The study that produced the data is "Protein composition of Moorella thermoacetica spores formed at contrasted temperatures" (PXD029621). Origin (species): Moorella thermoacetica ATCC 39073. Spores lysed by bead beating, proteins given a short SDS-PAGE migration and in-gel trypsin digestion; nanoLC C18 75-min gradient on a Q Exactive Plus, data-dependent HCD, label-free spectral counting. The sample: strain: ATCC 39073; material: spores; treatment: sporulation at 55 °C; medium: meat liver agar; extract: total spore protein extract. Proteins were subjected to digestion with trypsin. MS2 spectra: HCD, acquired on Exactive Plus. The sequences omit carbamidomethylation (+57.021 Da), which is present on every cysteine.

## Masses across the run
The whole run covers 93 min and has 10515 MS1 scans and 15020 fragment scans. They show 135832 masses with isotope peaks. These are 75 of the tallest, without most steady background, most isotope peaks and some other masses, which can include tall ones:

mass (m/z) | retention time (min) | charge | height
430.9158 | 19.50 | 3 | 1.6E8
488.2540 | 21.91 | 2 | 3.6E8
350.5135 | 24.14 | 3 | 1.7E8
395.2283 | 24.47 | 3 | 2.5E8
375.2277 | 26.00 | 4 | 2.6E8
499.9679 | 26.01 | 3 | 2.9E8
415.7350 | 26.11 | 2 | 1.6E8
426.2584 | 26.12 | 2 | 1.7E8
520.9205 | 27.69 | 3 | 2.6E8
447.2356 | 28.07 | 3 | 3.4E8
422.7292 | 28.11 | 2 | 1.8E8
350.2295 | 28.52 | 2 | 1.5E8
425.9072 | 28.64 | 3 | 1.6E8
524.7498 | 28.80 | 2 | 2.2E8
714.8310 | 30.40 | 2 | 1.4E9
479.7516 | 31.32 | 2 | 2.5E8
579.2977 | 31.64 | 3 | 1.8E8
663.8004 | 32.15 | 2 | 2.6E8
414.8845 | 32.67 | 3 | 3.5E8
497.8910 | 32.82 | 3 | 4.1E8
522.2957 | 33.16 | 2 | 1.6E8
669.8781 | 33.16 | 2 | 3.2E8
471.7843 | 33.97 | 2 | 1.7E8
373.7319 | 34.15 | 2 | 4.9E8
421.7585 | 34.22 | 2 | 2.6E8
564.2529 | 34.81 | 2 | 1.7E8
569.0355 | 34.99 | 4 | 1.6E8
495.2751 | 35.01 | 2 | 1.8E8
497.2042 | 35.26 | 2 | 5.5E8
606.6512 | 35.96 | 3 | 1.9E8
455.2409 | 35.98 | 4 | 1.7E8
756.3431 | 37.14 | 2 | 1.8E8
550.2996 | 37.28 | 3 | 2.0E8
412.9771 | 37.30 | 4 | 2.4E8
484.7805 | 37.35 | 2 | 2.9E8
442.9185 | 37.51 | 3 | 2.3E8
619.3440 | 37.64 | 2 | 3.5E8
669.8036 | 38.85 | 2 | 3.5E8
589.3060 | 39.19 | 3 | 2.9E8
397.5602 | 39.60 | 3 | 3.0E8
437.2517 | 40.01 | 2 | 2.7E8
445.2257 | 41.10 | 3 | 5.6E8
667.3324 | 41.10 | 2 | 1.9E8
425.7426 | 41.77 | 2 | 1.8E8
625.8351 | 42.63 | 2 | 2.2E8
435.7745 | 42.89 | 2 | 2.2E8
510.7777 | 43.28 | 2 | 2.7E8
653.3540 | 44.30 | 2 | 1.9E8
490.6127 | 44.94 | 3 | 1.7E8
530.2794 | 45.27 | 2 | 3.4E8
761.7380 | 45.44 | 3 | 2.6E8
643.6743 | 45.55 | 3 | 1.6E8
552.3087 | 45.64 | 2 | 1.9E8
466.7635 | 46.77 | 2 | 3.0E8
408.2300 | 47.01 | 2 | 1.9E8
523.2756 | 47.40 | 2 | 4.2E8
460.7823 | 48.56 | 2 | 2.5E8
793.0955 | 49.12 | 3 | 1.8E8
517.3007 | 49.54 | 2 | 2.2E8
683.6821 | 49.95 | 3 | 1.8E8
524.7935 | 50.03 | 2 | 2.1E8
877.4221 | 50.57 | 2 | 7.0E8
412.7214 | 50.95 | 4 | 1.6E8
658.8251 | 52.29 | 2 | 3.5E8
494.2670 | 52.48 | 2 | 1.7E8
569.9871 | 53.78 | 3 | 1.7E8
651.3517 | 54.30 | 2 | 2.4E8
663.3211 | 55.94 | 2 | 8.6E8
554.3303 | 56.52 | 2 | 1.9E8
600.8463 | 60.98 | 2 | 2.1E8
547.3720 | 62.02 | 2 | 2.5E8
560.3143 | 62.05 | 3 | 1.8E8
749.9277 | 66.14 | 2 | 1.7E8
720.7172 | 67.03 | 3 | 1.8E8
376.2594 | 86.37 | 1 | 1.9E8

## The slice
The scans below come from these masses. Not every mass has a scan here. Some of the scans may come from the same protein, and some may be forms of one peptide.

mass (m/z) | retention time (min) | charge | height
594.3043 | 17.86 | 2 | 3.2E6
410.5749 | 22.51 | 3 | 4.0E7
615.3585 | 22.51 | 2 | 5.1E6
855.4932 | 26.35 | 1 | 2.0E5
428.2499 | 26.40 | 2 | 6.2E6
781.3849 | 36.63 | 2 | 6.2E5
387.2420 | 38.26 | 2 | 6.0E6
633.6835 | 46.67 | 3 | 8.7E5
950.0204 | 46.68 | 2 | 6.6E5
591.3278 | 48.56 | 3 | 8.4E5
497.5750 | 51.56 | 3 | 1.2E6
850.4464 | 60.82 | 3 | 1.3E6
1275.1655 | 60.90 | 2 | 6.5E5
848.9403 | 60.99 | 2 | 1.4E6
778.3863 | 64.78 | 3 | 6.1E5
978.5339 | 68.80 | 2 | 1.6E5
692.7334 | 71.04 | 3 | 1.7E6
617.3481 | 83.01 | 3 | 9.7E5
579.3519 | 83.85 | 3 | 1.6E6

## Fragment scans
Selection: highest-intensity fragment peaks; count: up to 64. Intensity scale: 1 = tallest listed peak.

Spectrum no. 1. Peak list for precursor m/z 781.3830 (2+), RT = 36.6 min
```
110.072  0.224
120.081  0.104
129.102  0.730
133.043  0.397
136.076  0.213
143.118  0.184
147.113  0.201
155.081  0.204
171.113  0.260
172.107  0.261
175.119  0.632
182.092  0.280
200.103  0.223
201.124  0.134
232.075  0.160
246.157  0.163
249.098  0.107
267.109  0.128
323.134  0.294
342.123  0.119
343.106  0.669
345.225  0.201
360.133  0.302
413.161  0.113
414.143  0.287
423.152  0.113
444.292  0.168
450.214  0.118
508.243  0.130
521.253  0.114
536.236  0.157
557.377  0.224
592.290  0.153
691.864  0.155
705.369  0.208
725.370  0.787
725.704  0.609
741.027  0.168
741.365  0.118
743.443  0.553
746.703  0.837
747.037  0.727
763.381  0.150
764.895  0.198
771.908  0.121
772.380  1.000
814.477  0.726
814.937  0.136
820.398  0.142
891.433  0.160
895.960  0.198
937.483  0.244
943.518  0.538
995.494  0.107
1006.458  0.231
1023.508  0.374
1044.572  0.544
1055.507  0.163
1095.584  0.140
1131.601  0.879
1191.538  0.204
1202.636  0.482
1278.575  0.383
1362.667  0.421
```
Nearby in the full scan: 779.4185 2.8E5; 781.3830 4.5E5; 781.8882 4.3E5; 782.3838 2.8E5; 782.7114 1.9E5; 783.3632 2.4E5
Marked peaks:
- 175.119: y1
- 246.157: y2
- 345.225: y3
- 444.292: y4
- 557.377: y5
- 743.443: y7
- 814.477: y8
- 943.518: y9
- 1044.572: y10
- 1131.601: y11
- 1202.636: y12
- 1362.667: y13
- 200.103: b2
- 360.133: b3
- 182.092: b2-H2O
- 342.123: b3-H2O
- 343.106: b3-NH3
- 413.161: b4-H2O
- 414.143: b4-NH3
- 172.107: a2
- 772.380: precursor-H2O++
- 143.118: int(VA-CO)
- 171.113: int(VA)
- 232.075: int(AC)
- 133.043: imm C(cam)
Call: QACASTEAGEIVVAR 0.99
Source protein: RNA-binding protein KhpB N-terminal domain-containing protein (Moth_0823, Q2RK99)

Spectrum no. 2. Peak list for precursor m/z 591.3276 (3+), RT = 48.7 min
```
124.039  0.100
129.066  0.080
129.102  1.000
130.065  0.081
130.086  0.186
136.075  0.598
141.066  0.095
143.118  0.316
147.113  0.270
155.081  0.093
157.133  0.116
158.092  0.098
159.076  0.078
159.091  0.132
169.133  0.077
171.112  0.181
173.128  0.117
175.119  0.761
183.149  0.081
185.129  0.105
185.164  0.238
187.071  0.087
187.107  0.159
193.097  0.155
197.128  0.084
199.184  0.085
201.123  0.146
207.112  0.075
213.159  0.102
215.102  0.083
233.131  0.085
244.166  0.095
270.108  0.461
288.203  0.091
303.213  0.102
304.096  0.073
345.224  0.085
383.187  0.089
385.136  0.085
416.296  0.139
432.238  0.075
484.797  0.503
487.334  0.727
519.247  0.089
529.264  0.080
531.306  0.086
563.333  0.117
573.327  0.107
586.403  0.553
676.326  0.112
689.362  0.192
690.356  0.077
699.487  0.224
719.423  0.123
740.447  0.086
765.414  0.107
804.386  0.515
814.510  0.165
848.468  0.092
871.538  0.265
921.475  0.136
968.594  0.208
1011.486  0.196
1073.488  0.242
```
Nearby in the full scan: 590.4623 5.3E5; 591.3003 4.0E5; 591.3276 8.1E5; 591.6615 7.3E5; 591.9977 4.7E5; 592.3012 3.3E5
Marked peaks:
- 175.119: y1
- 288.203: y2
- 345.224: y3
- 215.102: b2
- 158.092: y1-NH3
- 187.107: a2
Call: DVELVAGKGTEVIDGLR as its M+1 isotope 0.30
Source protein: RNA-binding protein KhpB N-terminal domain-containing protein (Moth_0823, Q2RK99), if the peptide is right

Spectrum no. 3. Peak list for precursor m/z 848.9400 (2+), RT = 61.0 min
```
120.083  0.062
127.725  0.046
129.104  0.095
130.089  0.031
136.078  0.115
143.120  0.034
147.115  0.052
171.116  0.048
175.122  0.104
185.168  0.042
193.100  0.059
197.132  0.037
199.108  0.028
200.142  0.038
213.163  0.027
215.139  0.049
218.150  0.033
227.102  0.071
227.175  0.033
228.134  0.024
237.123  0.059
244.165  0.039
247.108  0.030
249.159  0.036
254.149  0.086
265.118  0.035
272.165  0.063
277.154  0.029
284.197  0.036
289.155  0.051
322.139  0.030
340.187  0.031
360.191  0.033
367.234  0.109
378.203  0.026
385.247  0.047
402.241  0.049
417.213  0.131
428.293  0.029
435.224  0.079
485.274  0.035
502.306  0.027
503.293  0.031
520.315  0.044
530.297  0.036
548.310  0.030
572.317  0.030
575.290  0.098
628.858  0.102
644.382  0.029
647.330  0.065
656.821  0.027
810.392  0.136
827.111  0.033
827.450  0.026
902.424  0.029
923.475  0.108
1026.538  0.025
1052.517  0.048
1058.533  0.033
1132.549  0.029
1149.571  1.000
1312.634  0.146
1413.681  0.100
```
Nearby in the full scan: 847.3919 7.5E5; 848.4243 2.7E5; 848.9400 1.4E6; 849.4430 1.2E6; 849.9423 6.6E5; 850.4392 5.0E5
Marked peaks: -
Call: no confident match

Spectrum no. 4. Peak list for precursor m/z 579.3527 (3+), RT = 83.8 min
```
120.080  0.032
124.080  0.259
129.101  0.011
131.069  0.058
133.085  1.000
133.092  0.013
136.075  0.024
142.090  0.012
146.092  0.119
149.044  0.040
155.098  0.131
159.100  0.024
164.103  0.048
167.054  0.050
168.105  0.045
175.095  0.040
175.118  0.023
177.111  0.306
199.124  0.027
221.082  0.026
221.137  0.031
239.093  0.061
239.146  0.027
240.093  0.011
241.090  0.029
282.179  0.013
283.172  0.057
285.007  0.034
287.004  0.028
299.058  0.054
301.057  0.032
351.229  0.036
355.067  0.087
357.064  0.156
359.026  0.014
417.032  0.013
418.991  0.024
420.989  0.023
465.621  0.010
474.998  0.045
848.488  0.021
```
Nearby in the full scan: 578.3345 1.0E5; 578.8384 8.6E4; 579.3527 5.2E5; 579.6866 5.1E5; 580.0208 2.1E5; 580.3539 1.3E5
Marked peaks: -
Call: unidentified

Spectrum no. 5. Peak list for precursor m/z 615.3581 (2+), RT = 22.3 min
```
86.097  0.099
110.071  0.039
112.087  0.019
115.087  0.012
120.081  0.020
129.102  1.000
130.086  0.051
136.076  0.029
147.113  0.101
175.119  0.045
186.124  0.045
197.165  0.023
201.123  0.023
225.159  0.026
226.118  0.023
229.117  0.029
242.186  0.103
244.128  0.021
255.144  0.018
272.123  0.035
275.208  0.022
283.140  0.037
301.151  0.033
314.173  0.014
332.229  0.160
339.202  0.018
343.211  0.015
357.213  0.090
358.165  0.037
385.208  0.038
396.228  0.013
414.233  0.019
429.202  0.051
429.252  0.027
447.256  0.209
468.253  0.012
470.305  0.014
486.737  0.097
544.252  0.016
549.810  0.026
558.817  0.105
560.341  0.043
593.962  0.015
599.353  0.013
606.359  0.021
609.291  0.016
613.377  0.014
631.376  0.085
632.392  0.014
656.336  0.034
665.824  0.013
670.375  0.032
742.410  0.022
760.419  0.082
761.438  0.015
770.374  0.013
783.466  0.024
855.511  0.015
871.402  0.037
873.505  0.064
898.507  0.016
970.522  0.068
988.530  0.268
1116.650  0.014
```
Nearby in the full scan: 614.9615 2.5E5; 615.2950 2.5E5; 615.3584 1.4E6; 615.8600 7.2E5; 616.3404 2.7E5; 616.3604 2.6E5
Marked peaks:
- 147.113: y1
- 988.530: y9
- 242.186: b2
- 970.522: b9
- 129.102: y1-H2O
- 130.086: y1-NH3
- 225.159: b2-NH3
- 606.359: precursor-H2O++
- 86.097: imm L/I
Call: KLAESIQAEIK 0.90
Source protein: N-acetylmuramoyl-L-alanine amidase (Moth_2296, Q2RG56)

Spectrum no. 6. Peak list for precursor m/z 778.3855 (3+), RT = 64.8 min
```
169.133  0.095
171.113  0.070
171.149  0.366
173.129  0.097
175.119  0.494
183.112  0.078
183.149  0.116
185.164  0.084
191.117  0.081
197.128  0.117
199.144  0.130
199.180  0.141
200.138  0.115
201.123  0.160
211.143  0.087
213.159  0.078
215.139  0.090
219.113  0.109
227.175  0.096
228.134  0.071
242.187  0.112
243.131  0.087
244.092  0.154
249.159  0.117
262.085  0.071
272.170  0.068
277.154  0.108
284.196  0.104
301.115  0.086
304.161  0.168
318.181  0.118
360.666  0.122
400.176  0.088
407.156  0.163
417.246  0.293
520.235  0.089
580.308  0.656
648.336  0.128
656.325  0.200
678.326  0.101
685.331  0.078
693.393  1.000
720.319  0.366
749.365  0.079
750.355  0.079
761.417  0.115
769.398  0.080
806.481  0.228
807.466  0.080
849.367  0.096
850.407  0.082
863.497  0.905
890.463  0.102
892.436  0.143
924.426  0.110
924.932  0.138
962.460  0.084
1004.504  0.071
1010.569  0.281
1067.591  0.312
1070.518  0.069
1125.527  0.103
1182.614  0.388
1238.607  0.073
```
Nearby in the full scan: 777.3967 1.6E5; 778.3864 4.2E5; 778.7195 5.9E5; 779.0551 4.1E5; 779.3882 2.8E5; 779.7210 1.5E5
Marked peaks: -
Call: unidentified

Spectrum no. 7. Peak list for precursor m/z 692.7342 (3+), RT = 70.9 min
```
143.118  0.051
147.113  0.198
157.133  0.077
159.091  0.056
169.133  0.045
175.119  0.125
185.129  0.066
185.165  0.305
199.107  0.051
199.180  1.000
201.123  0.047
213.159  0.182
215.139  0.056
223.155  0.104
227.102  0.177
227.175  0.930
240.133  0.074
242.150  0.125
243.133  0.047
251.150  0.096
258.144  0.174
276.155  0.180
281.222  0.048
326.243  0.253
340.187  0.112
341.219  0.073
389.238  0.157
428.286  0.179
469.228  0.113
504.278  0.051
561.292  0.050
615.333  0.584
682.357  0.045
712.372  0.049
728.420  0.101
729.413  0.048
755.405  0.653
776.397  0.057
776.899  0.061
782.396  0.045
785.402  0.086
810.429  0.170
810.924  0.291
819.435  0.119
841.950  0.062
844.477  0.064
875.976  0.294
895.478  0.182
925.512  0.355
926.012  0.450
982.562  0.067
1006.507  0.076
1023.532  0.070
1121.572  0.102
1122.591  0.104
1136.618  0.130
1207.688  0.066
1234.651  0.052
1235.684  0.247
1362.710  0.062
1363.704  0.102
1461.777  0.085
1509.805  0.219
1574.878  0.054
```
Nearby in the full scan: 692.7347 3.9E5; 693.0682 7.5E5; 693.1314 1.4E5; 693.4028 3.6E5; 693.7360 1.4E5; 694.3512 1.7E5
Marked peaks:
- 147.113: y1
- 276.155: y2
- 389.238: y3
- 615.333: y5
- 728.420: y6
- 1509.805: y12
- 755.405: y12++
- 819.435: y13++
- 875.976: y14++
- 925.512: y15++
- 227.175: b2
- 326.243: b3
- 1235.684: b10
- 844.477: b14++
- 258.144: y2-H2O
- 810.429: y13-H2O++
- 810.924: y13-NH3++
- 199.180: a2
- 1207.688: a10
- 185.165: int(LV-CO)
- 199.107: int(PE-CO)
- 213.159: int(LV)
- 215.139: int(EI-CO)
- 227.102: int(PE)
- 242.150: int(IQ)
- 243.133: int(EI)
- 340.187: int(LPE)
- 341.219: int(VIQ)
- 469.228: int(PEIE)
- 782.396: int(PWDRNI)
- 159.091: imm W
- 926.012: y15++ iso1
Call: LLVIQPWDRNILPEIEK 0.99
Source protein: Ribosome-recycling factor (frr, Q2RJP0)

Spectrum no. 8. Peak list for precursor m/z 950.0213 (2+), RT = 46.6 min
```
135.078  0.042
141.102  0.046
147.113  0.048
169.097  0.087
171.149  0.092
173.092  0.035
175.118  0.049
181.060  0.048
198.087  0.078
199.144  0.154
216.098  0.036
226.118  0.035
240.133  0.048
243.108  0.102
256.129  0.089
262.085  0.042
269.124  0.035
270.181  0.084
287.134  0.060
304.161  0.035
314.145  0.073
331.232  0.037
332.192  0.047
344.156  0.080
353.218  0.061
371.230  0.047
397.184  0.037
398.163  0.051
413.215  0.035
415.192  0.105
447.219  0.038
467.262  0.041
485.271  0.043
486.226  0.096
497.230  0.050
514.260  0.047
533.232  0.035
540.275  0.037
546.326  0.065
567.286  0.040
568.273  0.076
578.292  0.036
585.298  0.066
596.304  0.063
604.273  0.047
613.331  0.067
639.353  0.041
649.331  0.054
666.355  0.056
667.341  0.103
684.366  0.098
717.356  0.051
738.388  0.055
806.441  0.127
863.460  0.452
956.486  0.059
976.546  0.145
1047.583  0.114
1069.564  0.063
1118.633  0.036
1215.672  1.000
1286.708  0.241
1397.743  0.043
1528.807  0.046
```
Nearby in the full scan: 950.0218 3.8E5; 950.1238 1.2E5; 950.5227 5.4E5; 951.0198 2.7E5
Marked peaks:
- 147.113: y1
- 331.232: y3
- 546.326: y5
- 806.441: y7
- 863.460: y8
- 976.546: y9
- 1047.583: y10
- 1215.672: y12
- 1286.708: y13
- 1528.807: y15
- 199.144: b2
- 270.181: b3
- 371.230: b4
- 485.271: b5
- 613.331: b6
- 684.366: b7
- 1397.743: y14-NH3
- 353.218: b4-H2O
- 467.262: b5-H2O
- 596.304: b6-NH3
- 666.355: b7-H2O
- 667.341: b7-NH3
- 171.149: a2
- 141.102: int(AP-CO)
- 169.097: int(AP)
- 173.092: int(AT)
- 198.087: int(TN-H2O)
- 216.098: int(TN)
- 240.133: int(APA)
- 243.108: int(NQ)
- 269.124: int(ATN-H2O)
- 287.134: int(ATN)
- 314.145: int(NQA)
- 344.156: int(TNQ)
- 415.192: int(ATNQ)
Call: VVATNQAPAAIGPYSQAIK 0.99
Source protein: Endoribonuclease L-PSP (Moth_1495, Q2RID5)

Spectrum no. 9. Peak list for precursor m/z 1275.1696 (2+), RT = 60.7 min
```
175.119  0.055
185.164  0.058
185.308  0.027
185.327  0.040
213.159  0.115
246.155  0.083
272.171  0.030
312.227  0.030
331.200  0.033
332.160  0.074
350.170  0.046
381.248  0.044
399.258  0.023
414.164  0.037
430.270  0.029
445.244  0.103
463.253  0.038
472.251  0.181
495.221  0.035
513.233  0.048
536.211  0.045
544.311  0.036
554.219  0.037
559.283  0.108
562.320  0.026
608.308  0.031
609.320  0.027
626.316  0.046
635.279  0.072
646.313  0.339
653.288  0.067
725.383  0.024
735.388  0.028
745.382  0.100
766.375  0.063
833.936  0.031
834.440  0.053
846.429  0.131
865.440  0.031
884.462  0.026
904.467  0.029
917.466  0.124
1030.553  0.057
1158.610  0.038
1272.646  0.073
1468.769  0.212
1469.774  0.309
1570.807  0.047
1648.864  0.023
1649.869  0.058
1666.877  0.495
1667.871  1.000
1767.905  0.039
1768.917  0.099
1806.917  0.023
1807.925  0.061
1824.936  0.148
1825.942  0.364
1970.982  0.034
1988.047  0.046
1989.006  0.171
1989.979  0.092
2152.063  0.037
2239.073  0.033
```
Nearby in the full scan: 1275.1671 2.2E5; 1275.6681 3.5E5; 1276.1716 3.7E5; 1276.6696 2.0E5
Marked peaks:
- 175.119: y1
- 246.155: y2
- 472.251: y4
- 559.283: y5
- 646.313: y6
- 745.382: y7
- 846.429: y8
- 917.466: y9
- 1030.553: y10
- 1158.610: y11
- 1272.646: y12
- 1468.769: y14
- 1666.877: y16
- 833.936: y16++
- 1767.905: y17
- 884.462: y17++
- 1824.936: y18
- 213.159: b2
- 312.227: b3
- 399.258: b4
- 562.320: b5
- 725.383: b6
- 1648.864: y16-H2O
- 1806.917: y18-H2O
- 1807.925: y18-NH3
- 904.467: y18-NH3++
- 1970.982: y19-NH3
- 381.248: b4-H2O
- 544.311: b5-H2O
- 865.440: b8-H2O
- 185.164: a2
- 332.160: int(VSY-H2O)
- 350.170: int(VSY)
- 414.164: int(SYY)
- 463.253: int(LVSY)
- 513.233: int(VSYY)
- 834.440: y16++ iso1
- 1469.774: y14 iso1
Call: VLVSYYGTPTPVNQLATVSSPEAR 0.99
Source protein: Ribosome-recycling factor (frr, Q2RJP0)

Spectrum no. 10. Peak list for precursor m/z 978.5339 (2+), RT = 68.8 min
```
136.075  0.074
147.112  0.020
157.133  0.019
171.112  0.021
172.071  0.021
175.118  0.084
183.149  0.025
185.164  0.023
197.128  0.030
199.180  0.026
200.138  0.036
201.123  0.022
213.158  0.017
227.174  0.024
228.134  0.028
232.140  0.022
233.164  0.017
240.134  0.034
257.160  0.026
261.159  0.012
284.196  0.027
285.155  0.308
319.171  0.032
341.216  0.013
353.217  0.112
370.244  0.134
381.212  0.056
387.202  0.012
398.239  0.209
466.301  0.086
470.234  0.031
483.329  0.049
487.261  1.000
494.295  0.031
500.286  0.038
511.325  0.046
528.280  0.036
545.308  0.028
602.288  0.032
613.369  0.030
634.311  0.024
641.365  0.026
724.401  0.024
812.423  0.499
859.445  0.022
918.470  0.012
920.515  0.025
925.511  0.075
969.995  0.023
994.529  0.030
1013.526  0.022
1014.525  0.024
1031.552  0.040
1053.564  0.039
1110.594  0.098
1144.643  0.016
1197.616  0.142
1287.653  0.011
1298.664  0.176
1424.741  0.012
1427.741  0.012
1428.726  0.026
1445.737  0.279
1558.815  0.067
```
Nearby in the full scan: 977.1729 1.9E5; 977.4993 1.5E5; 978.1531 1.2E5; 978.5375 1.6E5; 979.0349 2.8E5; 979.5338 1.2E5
Marked peaks:
- 175.118: y1
- 232.140: y2
- 319.171: y3
- 487.261: y5
- 602.288: y6
- 812.423: y8
- 925.511: y9
- 1053.564: y10
- 1110.594: y11
- 1197.616: y12
- 1298.664: y13
- 1445.737: y14
- 1558.815: y15
- 171.112: b2
- 285.155: b3
- 398.239: b4
- 511.325: b5
- 1031.552: b10
- 1144.643: b11
- 470.234: y5-NH3
- 381.212: b4-NH3
- 494.295: b5-NH3
- 641.365: b6-NH3
- 1014.525: b10-NH3
- 257.160: a3
- 370.244: a4
- 483.329: a5
- 172.071: int(GN)
- 199.180: int(LI-CO)
- 200.138: int(NL-CO)
- 227.174: int(LI)
- 228.134: int(NL)
- 233.164: int(IF-CO)
- 261.159: int(IF)
- 341.216: int(NLI)
Call: IGNLIFTSGQIPLDPASGR 0.99
Source protein: Endoribonuclease L-PSP (Moth_1495, Q2RID5)

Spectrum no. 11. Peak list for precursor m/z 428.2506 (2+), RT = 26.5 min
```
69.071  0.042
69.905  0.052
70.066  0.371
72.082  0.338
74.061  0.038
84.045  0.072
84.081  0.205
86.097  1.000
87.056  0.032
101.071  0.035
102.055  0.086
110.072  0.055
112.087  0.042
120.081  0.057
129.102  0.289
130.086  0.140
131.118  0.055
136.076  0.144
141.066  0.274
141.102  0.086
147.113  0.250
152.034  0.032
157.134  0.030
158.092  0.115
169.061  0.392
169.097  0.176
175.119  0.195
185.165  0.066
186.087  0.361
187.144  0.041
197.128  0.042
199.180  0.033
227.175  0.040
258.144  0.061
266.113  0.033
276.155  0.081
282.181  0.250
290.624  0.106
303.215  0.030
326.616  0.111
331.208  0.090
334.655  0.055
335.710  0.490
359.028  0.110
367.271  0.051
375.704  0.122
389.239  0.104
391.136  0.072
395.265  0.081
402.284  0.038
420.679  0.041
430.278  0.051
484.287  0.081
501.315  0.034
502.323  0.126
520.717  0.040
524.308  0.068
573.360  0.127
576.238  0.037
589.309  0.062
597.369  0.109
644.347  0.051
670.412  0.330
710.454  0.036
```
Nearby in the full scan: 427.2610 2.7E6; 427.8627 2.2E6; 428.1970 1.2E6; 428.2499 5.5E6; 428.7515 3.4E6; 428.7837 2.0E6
Marked peaks:
- 147.113: y1
- 276.155: y2
- 389.239: y3
- 502.323: y4
- 573.360: y5
- 670.412: y6
- 335.710: y6++
- 186.087: b2
- 129.102: y1-H2O
- 130.086: y1-NH3
- 258.144: y2-H2O
- 169.061: b2-NH3
- 266.113: b3-NH3
- 158.092: a2
- 141.102: int(PA-CO)
- 169.097: int(PA)
- 199.180: int(LL-CO)
- 227.175: int(LL)
- 282.181: int(PAL)
- 395.265: int(PALL)
- 524.308: int(PALLE)
- 70.066: imm P
- 84.045: imm E-H2O
- 84.081: imm K-NH3
- 86.097: imm L/I
- 87.056: imm N
- 102.055: imm E
Call: ANPALLEK 0.99
Source protein: Ribosome-recycling factor (frr, Q2RJP0)

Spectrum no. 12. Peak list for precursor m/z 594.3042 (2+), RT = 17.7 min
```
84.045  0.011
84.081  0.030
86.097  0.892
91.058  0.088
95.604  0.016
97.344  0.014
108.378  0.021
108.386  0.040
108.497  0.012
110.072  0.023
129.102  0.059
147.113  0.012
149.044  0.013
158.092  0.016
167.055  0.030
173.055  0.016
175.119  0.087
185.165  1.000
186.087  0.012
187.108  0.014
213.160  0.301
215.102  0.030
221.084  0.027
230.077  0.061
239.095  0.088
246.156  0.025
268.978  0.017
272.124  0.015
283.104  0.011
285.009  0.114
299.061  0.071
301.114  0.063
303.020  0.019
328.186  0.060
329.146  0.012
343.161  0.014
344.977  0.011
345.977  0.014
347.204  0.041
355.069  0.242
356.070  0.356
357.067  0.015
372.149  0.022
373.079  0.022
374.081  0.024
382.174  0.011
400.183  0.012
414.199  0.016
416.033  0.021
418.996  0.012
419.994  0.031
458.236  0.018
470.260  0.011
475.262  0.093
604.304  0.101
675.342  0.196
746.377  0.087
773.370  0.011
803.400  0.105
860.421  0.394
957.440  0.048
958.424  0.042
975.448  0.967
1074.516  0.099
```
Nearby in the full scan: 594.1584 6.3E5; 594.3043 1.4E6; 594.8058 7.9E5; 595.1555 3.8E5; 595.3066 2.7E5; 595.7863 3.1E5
Marked peaks:
- 175.119: y1
- 246.156: y2
- 347.204: y3
- 475.262: y4
- 604.304: y5
- 675.342: y6
- 746.377: y7
- 803.400: y8
- 860.421: y9
- 975.448: y10
- 1074.516: y11
- 213.160: b2
- 328.186: b3
- 158.092: y1-NH3
- 458.236: y4-NH3
- 957.440: y10-H2O
- 958.424: y10-NH3
- 185.165: a2
- 173.055: int(DG)
- 186.087: int(GGA)
- 187.108: int(VD-CO)
- 215.102: int(VD)
- 230.077: int(DGG)
- 272.124: int(VDG)
- 301.114: int(DGGA)
- 329.146: int(AEQ)
- 400.183: int(AAEQ)
- 84.045: imm E-H2O
- 86.097: imm L/I
Call: IVDGGAAEQTAR 0.99
Source protein: Endoribonuclease L-PSP (Moth_1495, Q2RID5)

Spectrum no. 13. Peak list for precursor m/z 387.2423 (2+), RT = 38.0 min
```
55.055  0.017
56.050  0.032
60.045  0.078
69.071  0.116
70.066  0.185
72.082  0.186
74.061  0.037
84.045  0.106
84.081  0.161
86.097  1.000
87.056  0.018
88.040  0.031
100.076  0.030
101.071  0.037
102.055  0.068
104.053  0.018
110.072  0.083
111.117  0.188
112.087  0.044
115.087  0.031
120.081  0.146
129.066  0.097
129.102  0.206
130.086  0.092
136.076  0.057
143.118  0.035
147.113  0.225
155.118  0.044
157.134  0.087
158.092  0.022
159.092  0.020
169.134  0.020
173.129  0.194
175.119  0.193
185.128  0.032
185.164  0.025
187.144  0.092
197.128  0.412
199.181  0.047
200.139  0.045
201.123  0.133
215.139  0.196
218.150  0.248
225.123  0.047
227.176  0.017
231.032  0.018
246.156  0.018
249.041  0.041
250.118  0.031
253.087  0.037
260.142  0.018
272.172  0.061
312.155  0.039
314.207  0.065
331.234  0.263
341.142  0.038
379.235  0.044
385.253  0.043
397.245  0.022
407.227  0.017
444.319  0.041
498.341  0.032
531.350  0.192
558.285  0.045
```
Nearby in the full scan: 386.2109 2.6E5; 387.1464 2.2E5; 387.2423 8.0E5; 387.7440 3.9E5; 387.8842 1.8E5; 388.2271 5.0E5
Marked peaks:
- 147.113: y1
- 218.150: y2
- 331.234: y3
- 444.319: y4
- 531.350: y5
- 129.102: y1-H2O
- 130.086: y1-NH3
- 200.139: y2-H2O
- 201.123: y2-NH3
- 314.207: y3-NH3
- 225.123: b2-H2O
- 312.155: b3-H2O
- 102.055: a1
- 215.139: a2
- 157.134: int(LA-CO)
- 185.128: int(LA)
- 199.181: int(IL-CO)
- 227.176: int(IL)
- 60.045: imm S
- 84.045: imm E-H2O
- 84.081: imm K-NH3
- 86.097: imm L/I
Call: EISILAK 0.90

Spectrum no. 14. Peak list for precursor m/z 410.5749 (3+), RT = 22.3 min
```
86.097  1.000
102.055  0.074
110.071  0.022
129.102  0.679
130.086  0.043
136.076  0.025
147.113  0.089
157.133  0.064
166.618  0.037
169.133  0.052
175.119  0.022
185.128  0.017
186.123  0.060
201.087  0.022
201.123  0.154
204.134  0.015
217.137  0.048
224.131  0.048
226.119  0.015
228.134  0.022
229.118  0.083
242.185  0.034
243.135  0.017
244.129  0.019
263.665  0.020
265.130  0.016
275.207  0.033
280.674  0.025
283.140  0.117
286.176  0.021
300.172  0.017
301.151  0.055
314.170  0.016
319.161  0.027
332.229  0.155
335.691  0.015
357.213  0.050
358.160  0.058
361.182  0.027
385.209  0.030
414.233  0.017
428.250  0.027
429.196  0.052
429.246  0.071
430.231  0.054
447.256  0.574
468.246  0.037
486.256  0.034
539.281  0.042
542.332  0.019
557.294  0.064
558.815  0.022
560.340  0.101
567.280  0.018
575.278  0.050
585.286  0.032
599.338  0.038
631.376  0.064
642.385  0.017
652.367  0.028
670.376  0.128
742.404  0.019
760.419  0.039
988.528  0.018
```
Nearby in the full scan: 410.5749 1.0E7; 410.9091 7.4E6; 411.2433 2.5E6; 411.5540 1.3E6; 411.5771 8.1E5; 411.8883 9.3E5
The same neutral mass as scan 5, in a different charge state and at about the same time. Shared peaks include scan 5's b2, y1 and y9.
Marked peaks:
- 147.113: y1
- 988.528: y9
- 242.185: b2
- 642.385: b6
- 129.102: y1-H2O
- 130.086: y1-NH3
- 486.256: y9-NH3++
- 314.170: int(LAE)
- 86.097: imm L/I
- 102.055: imm E
Call: KLAESIQAEIK 0.90
Source protein: N-acetylmuramoyl-L-alanine amidase (Moth_2296, Q2RG56)

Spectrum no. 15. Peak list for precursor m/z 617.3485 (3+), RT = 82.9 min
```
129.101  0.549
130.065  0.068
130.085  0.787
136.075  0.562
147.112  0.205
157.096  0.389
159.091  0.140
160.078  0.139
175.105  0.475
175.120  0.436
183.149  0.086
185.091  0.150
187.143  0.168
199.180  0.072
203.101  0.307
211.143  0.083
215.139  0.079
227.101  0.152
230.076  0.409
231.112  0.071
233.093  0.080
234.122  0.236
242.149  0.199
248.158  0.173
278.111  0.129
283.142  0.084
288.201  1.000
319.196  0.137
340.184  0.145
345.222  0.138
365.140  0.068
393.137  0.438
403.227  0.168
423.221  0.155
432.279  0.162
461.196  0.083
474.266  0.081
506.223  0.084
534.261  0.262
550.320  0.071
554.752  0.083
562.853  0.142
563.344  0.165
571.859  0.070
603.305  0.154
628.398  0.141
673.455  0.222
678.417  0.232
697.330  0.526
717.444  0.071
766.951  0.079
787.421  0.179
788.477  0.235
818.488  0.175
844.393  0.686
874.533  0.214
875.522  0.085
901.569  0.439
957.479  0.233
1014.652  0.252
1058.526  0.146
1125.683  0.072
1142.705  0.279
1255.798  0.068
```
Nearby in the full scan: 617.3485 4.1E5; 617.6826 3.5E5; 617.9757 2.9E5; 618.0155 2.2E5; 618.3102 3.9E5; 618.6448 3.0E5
Marked peaks:
- 147.112: y1
- 248.158: y2
- 319.196: y3
- 432.279: y4
- 673.455: y6
- 788.477: y7
- 901.569: y8
- 1014.652: y9
- 1142.705: y10
- 571.859: y10++
- 1255.798: y11
- 628.398: y11++
- 766.951: y13++
- 203.101: b2
- 129.101: y1-H2O
- 130.085: y1-NH3
- 1125.683: y10-NH3
- 562.853: y10-H2O++
- 563.344: y10-NH3++
- 185.091: b2-H2O
- 175.105: a2
- 393.137: int(DNY)
- 506.223: int(DNYI)
- 136.075: imm Y
Call: TTDNYIQIIDKILATK 0.99
Source protein: Ribosome-recycling factor (frr, Q2RJP0)

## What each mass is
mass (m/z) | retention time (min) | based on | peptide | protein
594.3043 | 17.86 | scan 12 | IVDGGAAEQTAR | Endoribonuclease L-PSP (Q2RID5)
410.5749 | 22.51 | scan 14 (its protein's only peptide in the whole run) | KLAESIQAEIK | N-acetylmuramoyl-L-alanine amidase (Q2RG56) (rests on one peptide)
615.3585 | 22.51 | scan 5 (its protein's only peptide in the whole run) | KLAESIQAEIK | N-acetylmuramoyl-L-alanine amidase (Q2RG56) (rests on one peptide)
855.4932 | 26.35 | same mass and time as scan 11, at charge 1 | ANPALLEK | frr
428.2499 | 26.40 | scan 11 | ANPALLEK | frr
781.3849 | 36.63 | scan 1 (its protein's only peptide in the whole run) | QACASTEAGEIVVAR | RNA-binding protein KhpB N-terminal domain-containing protein (Q2RK99) (rests on one peptide)
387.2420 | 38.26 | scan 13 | EISILAK | -
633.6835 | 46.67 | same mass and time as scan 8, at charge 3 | VVATNQAPAAIGPYSQAIK | Endoribonuclease L-PSP (Q2RID5)
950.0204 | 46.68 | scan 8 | VVATNQAPAAIGPYSQAIK | Endoribonuclease L-PSP (Q2RID5)
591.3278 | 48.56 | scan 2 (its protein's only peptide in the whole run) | DVELVAGKGTEVIDGLR as its M+1 isotope (only a guess) | RNA-binding protein KhpB N-terminal domain-containing protein (Q2RK99), if the peptide is right (rests on one peptide)
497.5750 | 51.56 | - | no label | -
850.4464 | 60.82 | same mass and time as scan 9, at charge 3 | VLVSYYGTPTPVNQLATVSSPEAR | frr
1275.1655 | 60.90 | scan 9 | VLVSYYGTPTPVNQLATVSSPEAR | frr
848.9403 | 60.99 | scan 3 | no label | -
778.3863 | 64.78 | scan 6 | no label | -
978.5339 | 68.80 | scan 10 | IGNLIFTSGQIPLDPASGR | Endoribonuclease L-PSP (Q2RID5)
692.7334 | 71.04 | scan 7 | LLVIQPWDRNILPEIEK | frr
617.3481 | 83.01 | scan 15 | TTDNYIQIIDKILATK | frr
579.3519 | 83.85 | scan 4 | no label | -

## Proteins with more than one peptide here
- Scans 7, 9, 11 and 15: 4 peptides of Ribosome-recycling factor (frr, Q2RJP0). These scans cover residues 32-80 and 163-178 of its 185 residues.
- Scans 8, 10 and 12: 3 peptides of Endoribonuclease L-PSP (Moth_1495, Q2RID5). These scans cover residues 6-55 of its 133 residues.